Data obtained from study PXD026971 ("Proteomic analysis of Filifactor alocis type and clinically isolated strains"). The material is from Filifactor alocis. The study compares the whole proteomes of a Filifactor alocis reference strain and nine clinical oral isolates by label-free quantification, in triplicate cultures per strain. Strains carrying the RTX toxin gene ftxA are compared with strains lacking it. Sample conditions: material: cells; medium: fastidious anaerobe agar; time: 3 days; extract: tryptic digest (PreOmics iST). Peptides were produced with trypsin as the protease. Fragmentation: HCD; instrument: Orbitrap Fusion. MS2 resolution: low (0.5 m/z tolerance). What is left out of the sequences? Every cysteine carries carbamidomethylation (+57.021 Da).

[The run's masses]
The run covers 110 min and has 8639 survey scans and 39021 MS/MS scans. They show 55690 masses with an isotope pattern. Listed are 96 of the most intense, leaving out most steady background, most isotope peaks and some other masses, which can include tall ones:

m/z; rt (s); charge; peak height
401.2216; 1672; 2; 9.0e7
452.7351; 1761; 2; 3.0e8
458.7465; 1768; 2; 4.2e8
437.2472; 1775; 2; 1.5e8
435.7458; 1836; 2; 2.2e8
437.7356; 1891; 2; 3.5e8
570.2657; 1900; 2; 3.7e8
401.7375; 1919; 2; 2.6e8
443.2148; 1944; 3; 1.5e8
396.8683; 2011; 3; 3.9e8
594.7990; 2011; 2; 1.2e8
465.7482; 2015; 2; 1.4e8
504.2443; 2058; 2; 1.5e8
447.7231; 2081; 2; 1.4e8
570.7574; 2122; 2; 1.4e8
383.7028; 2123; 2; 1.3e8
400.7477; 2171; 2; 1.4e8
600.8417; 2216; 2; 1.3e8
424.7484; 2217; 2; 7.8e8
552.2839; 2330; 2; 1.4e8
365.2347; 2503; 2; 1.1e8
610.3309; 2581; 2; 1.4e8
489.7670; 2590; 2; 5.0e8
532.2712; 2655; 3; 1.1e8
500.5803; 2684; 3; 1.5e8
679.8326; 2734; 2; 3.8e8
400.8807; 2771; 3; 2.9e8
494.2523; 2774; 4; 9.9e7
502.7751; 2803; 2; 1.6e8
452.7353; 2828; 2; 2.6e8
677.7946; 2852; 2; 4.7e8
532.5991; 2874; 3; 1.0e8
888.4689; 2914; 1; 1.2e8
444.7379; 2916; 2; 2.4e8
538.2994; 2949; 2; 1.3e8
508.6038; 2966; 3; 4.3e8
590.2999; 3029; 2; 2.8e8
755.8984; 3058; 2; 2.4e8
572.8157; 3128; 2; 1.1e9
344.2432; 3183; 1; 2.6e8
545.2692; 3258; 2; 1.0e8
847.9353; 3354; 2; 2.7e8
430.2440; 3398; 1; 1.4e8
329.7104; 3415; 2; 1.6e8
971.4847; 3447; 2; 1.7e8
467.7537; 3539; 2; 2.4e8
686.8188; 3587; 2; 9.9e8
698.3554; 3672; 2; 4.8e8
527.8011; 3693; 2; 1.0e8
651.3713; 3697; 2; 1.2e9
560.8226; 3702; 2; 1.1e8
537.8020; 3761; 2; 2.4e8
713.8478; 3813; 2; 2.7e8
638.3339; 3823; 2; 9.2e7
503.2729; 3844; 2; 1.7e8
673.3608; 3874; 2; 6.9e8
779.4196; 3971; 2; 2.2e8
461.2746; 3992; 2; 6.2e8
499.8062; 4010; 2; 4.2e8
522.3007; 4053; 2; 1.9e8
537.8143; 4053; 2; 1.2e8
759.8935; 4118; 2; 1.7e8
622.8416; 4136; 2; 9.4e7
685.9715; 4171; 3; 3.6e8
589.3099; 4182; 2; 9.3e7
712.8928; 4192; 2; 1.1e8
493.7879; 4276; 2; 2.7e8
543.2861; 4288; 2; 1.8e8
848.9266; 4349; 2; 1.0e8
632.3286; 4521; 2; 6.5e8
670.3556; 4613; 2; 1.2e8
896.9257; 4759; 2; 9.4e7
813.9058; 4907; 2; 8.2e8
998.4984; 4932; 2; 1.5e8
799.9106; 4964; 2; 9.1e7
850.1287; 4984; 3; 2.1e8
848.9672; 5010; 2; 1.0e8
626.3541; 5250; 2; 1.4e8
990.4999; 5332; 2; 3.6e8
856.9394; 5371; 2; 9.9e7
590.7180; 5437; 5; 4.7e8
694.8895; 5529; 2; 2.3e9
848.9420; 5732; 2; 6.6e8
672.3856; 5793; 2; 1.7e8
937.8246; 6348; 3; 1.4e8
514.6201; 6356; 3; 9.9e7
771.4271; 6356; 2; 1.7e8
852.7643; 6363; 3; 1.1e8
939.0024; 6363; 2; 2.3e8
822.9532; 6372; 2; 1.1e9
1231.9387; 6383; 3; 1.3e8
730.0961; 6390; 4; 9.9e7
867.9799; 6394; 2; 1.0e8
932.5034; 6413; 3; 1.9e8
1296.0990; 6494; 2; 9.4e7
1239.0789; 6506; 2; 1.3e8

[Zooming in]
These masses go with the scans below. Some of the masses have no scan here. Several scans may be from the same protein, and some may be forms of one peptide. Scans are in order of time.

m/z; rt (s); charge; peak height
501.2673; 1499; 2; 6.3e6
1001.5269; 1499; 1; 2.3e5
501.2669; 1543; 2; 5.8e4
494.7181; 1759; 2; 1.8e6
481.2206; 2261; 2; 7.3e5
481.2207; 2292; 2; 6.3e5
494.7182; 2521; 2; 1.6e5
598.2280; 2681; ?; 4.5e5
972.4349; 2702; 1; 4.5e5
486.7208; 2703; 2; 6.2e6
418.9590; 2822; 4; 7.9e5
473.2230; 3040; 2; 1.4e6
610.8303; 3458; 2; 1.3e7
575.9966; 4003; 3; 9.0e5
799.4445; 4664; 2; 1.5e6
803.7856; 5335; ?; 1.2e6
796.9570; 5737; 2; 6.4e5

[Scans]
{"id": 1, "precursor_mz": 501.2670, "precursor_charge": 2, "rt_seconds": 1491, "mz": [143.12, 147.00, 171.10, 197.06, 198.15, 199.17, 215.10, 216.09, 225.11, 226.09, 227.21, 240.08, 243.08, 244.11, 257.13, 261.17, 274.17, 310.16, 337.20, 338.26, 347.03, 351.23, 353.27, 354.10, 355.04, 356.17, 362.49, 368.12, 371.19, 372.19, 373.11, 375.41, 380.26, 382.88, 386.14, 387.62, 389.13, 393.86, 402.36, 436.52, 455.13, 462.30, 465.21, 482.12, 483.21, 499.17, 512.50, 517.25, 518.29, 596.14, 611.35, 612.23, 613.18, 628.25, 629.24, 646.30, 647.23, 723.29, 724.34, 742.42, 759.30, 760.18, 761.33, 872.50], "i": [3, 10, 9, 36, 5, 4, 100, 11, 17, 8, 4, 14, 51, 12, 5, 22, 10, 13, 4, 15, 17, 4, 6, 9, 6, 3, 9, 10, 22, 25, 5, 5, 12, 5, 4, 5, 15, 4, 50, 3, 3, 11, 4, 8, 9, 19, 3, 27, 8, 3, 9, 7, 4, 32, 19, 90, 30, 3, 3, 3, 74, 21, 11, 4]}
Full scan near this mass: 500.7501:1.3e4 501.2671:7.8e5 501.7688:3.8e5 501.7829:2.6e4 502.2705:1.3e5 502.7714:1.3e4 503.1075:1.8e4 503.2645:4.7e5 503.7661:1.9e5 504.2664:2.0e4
Rank 1: ELIEQQNK
Probability correct: 99%
Next best: none in contention
Marked peaks:
| m/z | ion |
|---|---|
| 147.00 | y_1 |
| 261.17 | y_2 |
| 389.13 | y_3 |
| 517.25 | y_4 |
| 646.30 | y_5 |
| 759.30 | y_6 |
| 380.26 | y_6 2+ |
| 872.50 | y_7 |
| 243.08 | b_2 |
| 356.17 | b_3 |
| 371.19 | y_3-H2O |
| 372.19 | y_3-NH3 |
| 742.42 | y_6-NH3 |
| 225.11 | b_2-H2O |
| 338.26 | b_3-H2O |
| 723.29 | b_6-H2O |
| 215.10 | a_2 |
| 373.11 | y_3-NH3 isotope |
| 518.29 | y_4 isotope |
| 647.23 | y_5 isotope |
| 760.18 | y_6 isotope |

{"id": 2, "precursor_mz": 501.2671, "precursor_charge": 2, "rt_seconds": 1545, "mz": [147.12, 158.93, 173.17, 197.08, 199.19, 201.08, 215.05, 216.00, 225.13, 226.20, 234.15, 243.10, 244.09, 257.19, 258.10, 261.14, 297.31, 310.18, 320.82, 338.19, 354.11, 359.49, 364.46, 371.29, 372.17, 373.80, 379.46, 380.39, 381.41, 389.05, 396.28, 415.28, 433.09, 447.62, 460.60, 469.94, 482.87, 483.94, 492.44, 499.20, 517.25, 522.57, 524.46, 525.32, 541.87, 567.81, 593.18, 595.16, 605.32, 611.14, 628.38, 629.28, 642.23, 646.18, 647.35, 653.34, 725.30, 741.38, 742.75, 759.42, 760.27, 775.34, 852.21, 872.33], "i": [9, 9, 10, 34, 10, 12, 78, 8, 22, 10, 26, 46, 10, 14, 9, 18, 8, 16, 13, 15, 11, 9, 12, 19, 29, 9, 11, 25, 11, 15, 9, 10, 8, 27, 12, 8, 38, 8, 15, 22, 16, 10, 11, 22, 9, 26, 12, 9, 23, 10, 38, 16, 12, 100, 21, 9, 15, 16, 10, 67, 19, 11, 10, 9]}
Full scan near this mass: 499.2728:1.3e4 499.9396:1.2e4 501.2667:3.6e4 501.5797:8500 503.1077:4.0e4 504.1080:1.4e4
The same precursor as scan 1. Shared peaks include scan 1's b_2, y_1, y_2, y_4, y_5, y_6, y_6 2+ and y_7.
Rank 1: ELIEQQNK
Probability correct: 99%
Next best: none in contention
Marked peaks:
| m/z | ion |
|---|---|
| 147.12 | y_1 |
| 261.14 | y_2 |
| 517.25 | y_4 |
| 646.18 | y_5 |
| 759.42 | y_6 |
| 380.39 | y_6 2+ |
| 872.33 | y_7 |
| 243.10 | b_2 |
| 741.38 | b_6 |
| 372.17 | y_3-NH3 |
| 225.13 | b_2-H2O |
| 338.19 | b_3-H2O |
| 215.05 | a_2 |
| 492.44 | precursor-H2O 2+ |
| 647.35 | y_5 isotope |
| 760.27 | y_6 isotope |

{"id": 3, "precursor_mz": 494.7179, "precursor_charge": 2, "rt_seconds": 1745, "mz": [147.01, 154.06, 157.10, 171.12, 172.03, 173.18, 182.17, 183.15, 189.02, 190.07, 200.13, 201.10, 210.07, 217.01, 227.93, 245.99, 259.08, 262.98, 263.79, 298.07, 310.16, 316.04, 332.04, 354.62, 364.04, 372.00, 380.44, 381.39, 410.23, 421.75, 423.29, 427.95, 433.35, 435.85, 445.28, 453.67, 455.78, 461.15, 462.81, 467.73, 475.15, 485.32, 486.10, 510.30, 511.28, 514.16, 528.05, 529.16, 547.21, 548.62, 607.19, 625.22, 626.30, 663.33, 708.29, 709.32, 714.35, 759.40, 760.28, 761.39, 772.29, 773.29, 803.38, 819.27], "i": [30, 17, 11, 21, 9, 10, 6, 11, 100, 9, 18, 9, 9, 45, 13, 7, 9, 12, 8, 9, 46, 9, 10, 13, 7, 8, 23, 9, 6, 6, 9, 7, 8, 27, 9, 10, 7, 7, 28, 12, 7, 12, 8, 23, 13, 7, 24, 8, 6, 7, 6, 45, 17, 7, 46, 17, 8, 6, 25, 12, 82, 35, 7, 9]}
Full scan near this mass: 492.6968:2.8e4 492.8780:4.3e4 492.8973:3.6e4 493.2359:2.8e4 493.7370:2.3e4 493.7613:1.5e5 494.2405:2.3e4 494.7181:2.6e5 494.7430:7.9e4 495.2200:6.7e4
Rank 1: SEM(+15.99)DSLYK
Probability correct: 99%
Next best: none in contention
Marked peaks:
| m/z | ion |
|---|---|
| 147.01 | y_1 |
| 310.16 | y_2 |
| 423.29 | y_3 |
| 510.30 | y_4 |
| 625.22 | y_5 |
| 772.29 | y_6 |
| 217.01 | b_2 |
| 364.04 | b_3 |
| 607.19 | y_5-H2O |
| 461.15 | b_4-H2O |
| 189.02 | a_2 |
| 626.30 | y_5 isotope |
| 773.29 | y_6 isotope |

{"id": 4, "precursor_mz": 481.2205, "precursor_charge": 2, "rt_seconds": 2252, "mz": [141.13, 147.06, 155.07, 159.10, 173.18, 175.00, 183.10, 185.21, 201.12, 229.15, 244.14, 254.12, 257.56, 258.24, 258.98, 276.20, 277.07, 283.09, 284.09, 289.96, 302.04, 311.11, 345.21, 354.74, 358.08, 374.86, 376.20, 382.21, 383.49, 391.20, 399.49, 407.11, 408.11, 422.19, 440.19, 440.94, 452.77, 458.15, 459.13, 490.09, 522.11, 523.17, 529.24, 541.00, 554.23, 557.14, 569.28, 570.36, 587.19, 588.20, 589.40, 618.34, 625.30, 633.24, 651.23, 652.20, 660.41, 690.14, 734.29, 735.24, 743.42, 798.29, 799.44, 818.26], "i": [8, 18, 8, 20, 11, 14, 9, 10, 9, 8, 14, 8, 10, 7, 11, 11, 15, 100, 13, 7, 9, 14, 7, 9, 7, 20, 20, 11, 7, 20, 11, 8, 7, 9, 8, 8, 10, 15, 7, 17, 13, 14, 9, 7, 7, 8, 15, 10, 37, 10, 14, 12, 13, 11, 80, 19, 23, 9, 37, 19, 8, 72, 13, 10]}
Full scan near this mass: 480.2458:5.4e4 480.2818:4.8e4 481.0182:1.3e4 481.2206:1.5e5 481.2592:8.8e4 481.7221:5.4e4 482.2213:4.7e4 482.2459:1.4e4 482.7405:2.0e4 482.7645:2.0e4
Rank 1: YFEM(+15.99)VEK
Probability correct: 99%
Next best: none in contention
Marked peaks:
| m/z | ion |
|---|---|
| 147.06 | y_1 |
| 276.20 | y_2 |
| 522.11 | y_4 |
| 651.23 | y_5 |
| 798.29 | y_6 |
| 311.11 | b_2 |
| 440.19 | b_3 |
| 587.19 | b_4 |
| 258.24 | y_2-H2O |
| 358.08 | y_3-NH3 |
| 633.24 | y_5-H2O |
| 422.19 | b_3-H2O |
| 283.09 | a_2 |
| 588.20 | b_4 isotope |
| 652.20 | y_5 isotope |
| 799.44 | y_6 isotope |

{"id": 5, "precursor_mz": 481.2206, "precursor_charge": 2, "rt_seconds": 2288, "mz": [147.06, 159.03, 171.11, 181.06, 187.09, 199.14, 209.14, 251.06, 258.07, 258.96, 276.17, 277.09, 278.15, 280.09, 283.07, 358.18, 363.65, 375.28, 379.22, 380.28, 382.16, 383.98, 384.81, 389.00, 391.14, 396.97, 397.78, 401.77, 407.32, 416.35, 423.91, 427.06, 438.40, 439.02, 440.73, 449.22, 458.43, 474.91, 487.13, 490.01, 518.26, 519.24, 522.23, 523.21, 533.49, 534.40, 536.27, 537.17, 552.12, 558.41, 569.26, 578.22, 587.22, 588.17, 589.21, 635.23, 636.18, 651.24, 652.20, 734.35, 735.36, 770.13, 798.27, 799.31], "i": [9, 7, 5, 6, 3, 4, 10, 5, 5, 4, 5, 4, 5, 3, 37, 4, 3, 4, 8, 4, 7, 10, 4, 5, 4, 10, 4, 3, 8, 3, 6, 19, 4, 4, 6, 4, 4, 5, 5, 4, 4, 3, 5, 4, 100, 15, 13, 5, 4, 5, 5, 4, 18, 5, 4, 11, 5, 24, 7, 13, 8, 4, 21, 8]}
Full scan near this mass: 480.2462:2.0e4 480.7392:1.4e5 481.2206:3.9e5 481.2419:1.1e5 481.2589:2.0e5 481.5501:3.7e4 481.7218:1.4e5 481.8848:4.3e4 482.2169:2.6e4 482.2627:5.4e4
Same precursor as scan 4. Recurring here: scan 4's b_4, y_1, y_2, y_4, y_5 and y_6.
Rank 1: YFEM(+15.99)VEK
Probability correct: 99%
Next best: none in contention
Marked peaks:
| m/z | ion |
|---|---|
| 147.06 | y_1 |
| 276.17 | y_2 |
| 375.28 | y_3 |
| 522.23 | y_4 |
| 651.24 | y_5 |
| 798.27 | y_6 |
| 587.22 | b_4 |
| 258.07 | y_2-H2O |
| 358.18 | y_3-NH3 |
| 569.26 | b_4-H2O |
| 283.07 | a_2 |
| 588.17 | b_4 isotope |
| 652.20 | y_5 isotope |
| 799.31 | y_6 isotope |

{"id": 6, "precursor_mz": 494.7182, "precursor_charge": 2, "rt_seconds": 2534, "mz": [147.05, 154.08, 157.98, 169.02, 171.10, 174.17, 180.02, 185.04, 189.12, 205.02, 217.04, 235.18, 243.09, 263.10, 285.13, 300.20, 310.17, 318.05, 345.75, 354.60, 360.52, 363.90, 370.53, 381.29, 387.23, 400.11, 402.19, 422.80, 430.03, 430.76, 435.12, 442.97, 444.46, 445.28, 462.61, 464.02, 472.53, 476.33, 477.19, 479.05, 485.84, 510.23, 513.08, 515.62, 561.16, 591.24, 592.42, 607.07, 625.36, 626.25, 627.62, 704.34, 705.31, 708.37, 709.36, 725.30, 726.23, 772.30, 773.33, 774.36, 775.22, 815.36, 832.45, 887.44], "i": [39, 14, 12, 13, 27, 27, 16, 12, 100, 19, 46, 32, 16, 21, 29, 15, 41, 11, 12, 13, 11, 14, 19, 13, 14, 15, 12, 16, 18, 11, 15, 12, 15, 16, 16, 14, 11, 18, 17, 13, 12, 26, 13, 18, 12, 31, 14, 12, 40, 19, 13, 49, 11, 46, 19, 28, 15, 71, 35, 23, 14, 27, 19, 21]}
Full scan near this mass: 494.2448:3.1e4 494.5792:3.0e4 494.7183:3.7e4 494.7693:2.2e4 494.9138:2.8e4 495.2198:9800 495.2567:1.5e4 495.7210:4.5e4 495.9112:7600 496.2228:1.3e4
The same precursor as scan 3, but 13 min later. Shared peaks include that scan's b_2, y_1, y_2, y_4, y_5 and y_6.
Rank 1: SEM(+15.99)DSLYK
Probability correct: 99%
Next best: none in contention
Marked peaks:
| m/z | ion |
|---|---|
| 147.05 | y_1 |
| 310.17 | y_2 |
| 510.23 | y_4 |
| 625.36 | y_5 |
| 772.30 | y_6 |
| 217.04 | b_2 |
| 479.05 | b_4 |
| 189.12 | a_2 |
| 485.84 | precursor-H2O 2+ |
| 626.25 | y_5 isotope |
| 773.33 | y_6 isotope |

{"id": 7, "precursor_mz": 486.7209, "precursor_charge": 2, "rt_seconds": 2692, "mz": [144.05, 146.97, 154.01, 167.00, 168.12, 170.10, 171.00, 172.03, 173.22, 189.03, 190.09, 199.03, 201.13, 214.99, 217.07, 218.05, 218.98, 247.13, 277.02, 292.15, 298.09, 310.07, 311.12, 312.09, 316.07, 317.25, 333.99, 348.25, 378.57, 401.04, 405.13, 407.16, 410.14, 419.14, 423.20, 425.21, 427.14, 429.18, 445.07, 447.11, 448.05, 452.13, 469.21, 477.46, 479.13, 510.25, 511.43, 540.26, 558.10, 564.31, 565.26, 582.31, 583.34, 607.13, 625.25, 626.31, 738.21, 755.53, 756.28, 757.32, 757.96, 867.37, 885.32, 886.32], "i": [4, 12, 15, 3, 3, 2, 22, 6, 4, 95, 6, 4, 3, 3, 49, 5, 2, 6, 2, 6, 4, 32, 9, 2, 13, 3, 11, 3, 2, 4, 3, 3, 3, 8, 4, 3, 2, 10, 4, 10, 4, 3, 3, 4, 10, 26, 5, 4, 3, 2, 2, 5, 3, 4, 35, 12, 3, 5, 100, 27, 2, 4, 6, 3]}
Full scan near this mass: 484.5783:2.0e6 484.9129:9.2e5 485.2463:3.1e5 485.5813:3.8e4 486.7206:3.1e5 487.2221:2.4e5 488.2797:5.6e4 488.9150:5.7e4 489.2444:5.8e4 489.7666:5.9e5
Relative to scan 3, the neutral mass is about 15.99 Da lighter. The peaks in common include that scan's b_2, y_1, y_2, y_3, y_4 and y_5. Shifted by that mass: that scan's y_6 to 756.28.
Rank 1: SEMDSLYK
Probability correct: 99%
Next best: none in contention
Marked peaks:
| m/z | ion |
|---|---|
| 146.97 | y_1 |
| 310.07 | y_2 |
| 423.20 | y_3 |
| 510.25 | y_4 |
| 625.25 | y_5 |
| 756.28 | y_6 |
| 885.32 | y_7 |
| 217.07 | b_2 |
| 292.15 | y_2-H2O |
| 738.21 | y_6-H2O |
| 867.37 | y_7-H2O |
| 199.03 | b_2-H2O |
| 445.07 | b_4-H2O |
| 189.03 | a_2 |
| 511.43 | y_4 isotope |
| 626.31 | y_5 isotope |
| 757.32 | y_6 isotope |
| 886.32 | y_7 isotope |

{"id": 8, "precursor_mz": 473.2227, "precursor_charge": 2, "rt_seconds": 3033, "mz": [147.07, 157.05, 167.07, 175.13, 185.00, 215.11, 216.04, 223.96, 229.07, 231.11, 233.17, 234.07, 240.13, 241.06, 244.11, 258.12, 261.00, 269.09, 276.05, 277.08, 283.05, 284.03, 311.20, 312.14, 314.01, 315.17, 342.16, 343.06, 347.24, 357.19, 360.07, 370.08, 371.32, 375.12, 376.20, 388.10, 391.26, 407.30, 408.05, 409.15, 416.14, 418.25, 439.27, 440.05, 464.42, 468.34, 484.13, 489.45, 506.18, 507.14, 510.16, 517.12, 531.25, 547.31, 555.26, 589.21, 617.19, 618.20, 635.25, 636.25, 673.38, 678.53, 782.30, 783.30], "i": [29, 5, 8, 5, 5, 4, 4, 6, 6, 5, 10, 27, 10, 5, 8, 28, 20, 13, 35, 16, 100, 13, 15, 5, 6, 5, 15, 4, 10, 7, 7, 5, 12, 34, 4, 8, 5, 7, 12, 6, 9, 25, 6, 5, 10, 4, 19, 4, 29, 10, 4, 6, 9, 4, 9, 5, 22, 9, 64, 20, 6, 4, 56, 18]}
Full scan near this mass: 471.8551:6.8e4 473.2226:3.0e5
Relative to scan 4, the neutral mass is about 16.00 Da lighter. Shared peaks include scan 4's b_2, y_1 and y_2. Moved by the same mass: that scan's y_4 to 506.18, y_5 to 635.25, y_6 to 782.30.
Rank 1: YFEMVEK
Probability correct: 99%
Next best: none in contention
Marked peaks:
| m/z | ion |
|---|---|
| 147.07 | y_1 |
| 276.05 | y_2 |
| 375.12 | y_3 |
| 506.18 | y_4 |
| 635.25 | y_5 |
| 782.30 | y_6 |
| 311.20 | b_2 |
| 258.12 | y_2-H2O |
| 357.19 | y_3-H2O |
| 617.19 | y_5-H2O |
| 283.05 | a_2 |
| 464.42 | precursor-H2O 2+ |
| 376.20 | y_3 isotope |
| 507.14 | y_4 isotope |
| 636.25 | y_5 isotope |
| 783.30 | y_6 isotope |

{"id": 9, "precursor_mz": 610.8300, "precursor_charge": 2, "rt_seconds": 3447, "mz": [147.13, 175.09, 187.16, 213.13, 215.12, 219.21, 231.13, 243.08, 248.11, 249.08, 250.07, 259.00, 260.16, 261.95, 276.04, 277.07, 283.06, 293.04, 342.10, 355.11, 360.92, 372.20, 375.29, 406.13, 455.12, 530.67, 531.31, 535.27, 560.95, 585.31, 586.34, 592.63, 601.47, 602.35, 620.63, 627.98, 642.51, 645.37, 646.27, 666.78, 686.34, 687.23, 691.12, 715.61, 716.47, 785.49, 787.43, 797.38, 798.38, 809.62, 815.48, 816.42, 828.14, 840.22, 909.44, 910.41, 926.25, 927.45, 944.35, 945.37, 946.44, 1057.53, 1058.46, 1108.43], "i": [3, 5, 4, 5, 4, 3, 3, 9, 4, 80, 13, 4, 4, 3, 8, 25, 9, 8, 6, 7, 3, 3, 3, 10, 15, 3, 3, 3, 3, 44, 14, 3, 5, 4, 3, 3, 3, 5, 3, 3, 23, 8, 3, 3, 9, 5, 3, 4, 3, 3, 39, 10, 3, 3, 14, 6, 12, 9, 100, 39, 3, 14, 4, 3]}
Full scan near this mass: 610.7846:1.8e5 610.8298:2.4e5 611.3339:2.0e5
Rank 1: YLEETPLVTR
Probability correct: 99%
Next best: none in contention
Marked peaks:
| m/z | ion |
|---|---|
| 175.09 | y_1 |
| 276.04 | y_2 |
| 375.29 | y_3 |
| 585.31 | y_5 |
| 293.04 | y_5 2+ |
| 686.34 | y_6 |
| 815.48 | y_7 |
| 944.35 | y_8 |
| 1057.53 | y_9 |
| 277.07 | b_2 |
| 406.13 | b_3 |
| 535.27 | b_4 |
| 797.38 | y_7-H2O |
| 249.08 | a_2 |
| 586.34 | y_5 isotope |
| 687.23 | y_6 isotope |
| 816.42 | y_7 isotope |
| 1058.46 | y_9 isotope |

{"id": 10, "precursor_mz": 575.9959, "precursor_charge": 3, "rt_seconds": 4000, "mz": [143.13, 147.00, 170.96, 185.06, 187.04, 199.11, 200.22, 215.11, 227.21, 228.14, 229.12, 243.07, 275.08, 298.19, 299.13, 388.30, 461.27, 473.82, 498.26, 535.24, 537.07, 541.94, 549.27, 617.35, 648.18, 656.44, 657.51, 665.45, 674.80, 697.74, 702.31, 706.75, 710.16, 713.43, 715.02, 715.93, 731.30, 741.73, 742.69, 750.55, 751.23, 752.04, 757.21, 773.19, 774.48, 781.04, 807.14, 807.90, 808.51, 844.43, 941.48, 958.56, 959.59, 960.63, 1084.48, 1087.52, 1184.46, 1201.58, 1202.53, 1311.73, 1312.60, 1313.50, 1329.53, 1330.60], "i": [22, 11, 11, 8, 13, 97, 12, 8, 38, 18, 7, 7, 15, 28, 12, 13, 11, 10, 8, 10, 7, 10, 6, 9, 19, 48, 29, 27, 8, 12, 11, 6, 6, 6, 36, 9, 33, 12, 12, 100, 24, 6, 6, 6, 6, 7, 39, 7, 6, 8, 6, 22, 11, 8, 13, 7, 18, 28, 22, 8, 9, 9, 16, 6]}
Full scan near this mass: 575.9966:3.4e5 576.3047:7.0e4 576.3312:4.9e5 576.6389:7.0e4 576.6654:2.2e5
Rank 1: ILAVQNENIDDIIKK
Probability correct: 99%
Next best: none in contention
Marked peaks:
| m/z | ion |
|---|---|
| 147.00 | y_1 |
| 275.08 | y_2 |
| 388.30 | y_3 |
| 731.30 | y_6 |
| 844.43 | y_7 |
| 958.56 | y_8 |
| 1087.52 | y_9 |
| 1201.58 | y_10 |
| 1329.53 | y_11 |
| 665.45 | y_11 2+ |
| 715.02 | y_12 2+ |
| 750.55 | y_13 2+ |
| 807.14 | y_14 2+ |
| 227.21 | b_2 |
| 298.19 | b_3 |
| 498.26 | b_9 2+ |
| 713.43 | y_6-H2O |
| 941.48 | y_8-NH3 |
| 535.24 | y_9-H2O 2+ |
| 1311.73 | y_11-H2O |
| 1312.60 | y_11-NH3 |
| 656.44 | y_11-H2O 2+ |
| 199.11 | a_2 |
| 959.59 | y_8 isotope |
| 1202.53 | y_10 isotope |
| 1330.60 | y_11 isotope |

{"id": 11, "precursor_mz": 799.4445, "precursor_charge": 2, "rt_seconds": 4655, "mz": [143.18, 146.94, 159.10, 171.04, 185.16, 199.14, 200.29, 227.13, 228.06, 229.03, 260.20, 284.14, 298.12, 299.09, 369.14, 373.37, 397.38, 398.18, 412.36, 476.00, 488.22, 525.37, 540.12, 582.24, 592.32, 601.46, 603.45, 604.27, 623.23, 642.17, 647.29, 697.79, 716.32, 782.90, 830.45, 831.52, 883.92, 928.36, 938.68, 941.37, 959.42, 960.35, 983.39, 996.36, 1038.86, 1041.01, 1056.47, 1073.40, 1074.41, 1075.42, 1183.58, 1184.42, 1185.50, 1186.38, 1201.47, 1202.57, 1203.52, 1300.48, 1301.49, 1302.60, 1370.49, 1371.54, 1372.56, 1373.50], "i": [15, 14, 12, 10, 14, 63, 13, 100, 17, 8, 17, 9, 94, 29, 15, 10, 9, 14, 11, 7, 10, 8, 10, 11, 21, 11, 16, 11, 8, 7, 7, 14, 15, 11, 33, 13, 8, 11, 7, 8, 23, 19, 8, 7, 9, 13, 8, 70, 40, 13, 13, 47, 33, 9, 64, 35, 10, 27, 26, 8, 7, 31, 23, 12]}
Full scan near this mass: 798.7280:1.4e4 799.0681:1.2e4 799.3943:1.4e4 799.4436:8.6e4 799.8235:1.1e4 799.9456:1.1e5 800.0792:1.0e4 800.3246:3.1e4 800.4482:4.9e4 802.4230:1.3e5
Relative to scan 10, the neutral mass is about 128.09 Da lighter. Recurring here: scan 10's b_2, b_3 and y_1. Moved by the same mass: that scan's y_3 to 260.20 (y_2 here), y_6 to 603.45 (y_5 here), y_7 to 716.32 (y_6 here), y_8 to 830.45 (y_7 here), y_9 to 959.42 (y_8 here).
Rank 1: ILAVQNENIDDIIK
Probability correct: 99%
Next best: none in contention
Marked peaks:
| m/z | ion |
|---|---|
| 146.94 | y_1 |
| 260.20 | y_2 |
| 373.37 | y_3 |
| 488.22 | y_4 |
| 603.45 | y_5 |
| 716.32 | y_6 |
| 830.45 | y_7 |
| 959.42 | y_8 |
| 1073.40 | y_9 |
| 1201.47 | y_10 |
| 601.46 | y_10 2+ |
| 1300.48 | y_11 |
| 1371.54 | y_12 |
| 227.13 | b_2 |
| 298.12 | b_3 |
| 397.38 | b_4 |
| 525.37 | b_5 |
| 941.37 | y_8-H2O |
| 1056.47 | y_9-NH3 |
| 1183.58 | y_10-H2O |
| 199.14 | a_2 |
| 369.14 | a_4 |
| 831.52 | y_7 isotope |
| 1074.41 | y_9 isotope |
| 1202.57 | y_10 isotope |
| 1301.49 | y_11 isotope |
| 1372.56 | y_12 isotope |

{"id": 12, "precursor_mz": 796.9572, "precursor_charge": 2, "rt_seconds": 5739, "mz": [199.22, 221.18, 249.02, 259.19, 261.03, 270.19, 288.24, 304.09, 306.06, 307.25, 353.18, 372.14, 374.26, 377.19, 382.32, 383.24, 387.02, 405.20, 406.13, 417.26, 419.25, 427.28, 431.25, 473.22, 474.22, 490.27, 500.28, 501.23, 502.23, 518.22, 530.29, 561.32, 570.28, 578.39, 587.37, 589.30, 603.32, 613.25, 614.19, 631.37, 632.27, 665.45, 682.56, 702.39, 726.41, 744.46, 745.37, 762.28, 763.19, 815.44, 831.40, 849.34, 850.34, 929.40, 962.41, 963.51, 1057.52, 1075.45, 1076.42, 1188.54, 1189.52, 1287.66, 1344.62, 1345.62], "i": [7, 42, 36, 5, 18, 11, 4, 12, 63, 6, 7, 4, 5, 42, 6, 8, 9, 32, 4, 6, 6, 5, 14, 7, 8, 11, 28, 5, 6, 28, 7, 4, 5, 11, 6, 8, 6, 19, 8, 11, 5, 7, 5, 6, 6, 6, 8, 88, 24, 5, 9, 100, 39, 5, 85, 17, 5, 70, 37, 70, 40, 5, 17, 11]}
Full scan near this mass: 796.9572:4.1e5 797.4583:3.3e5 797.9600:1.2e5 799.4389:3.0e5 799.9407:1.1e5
Rank 1: TFGVILLSPSFGINK
Probability correct: 99%
Next best: none in contention
Marked peaks:
| m/z | ion |
|---|---|
| 261.03 | y_2 |
| 374.26 | y_3 |
| 431.25 | y_4 |
| 578.39 | y_5 |
| 665.45 | y_6 |
| 762.28 | y_7 |
| 849.34 | y_8 |
| 962.41 | y_9 |
| 1075.45 | y_10 |
| 1188.54 | y_11 |
| 1287.66 | y_12 |
| 1344.62 | y_13 |
| 249.02 | b_2 |
| 306.06 | b_3 |
| 405.20 | b_4 |
| 518.22 | b_5 |
| 631.37 | b_6 |
| 744.46 | b_7 |
| 831.40 | b_8 |
| 561.32 | y_5-NH3 |
| 745.37 | y_7-NH3 |
| 1057.52 | y_10-H2O |
| 387.02 | b_4-H2O |
| 500.28 | b_5-H2O |
| 613.25 | b_6-H2O |
| 726.41 | b_7-H2O |
| 221.18 | a_2 |
| 377.19 | a_4 |
| 490.27 | a_5 |
| 603.32 | a_6 |
| 406.13 | b_4 isotope |
| 501.23 | b_5-H2O isotope |
| 614.19 | b_6-H2O isotope |
| 632.27 | b_6 isotope |
| 763.19 | y_7 isotope |
| 850.34 | y_8 isotope |
| 963.51 | y_9 isotope |
| 1076.42 | y_10 isotope |
| 1189.52 | y_11 isotope |
| 1345.62 | y_13 isotope |

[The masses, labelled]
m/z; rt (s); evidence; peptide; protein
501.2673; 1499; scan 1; ELIEQQNK; phaE
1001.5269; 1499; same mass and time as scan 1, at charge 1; ELIEQQNK; phaE
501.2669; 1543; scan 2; ELIEQQNK; phaE
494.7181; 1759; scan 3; SEM(+15.99)DSLYK; phaE
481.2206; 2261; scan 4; YFEM(+15.99)VEK; phaE
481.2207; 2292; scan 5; YFEM(+15.99)VEK; phaE
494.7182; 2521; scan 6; SEM(+15.99)DSLYK; phaE
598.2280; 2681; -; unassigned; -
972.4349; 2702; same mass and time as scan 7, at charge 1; SEMDSLYK; phaE
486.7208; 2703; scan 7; SEMDSLYK; phaE
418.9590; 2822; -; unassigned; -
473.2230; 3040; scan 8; YFEMVEK; phaE
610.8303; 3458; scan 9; YLEETPLVTR; phaE
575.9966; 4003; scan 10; ILAVQNENIDDIIKK; phaE
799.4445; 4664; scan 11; ILAVQNENIDDIIK; phaE
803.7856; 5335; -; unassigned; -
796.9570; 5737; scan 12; TFGVILLSPSFGINK; phaE

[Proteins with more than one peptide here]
- Scans 1, 2, 3, 4, 5, 6, 7, 8, 9, 10, 11 and 12: 7 peptides of Poly(3-hydroxyalkanoate) polymerase subunit PhaE (phaE, D6GU10). These scans cover residues 231-253, 272-293 and 349-366 of its 397 residues.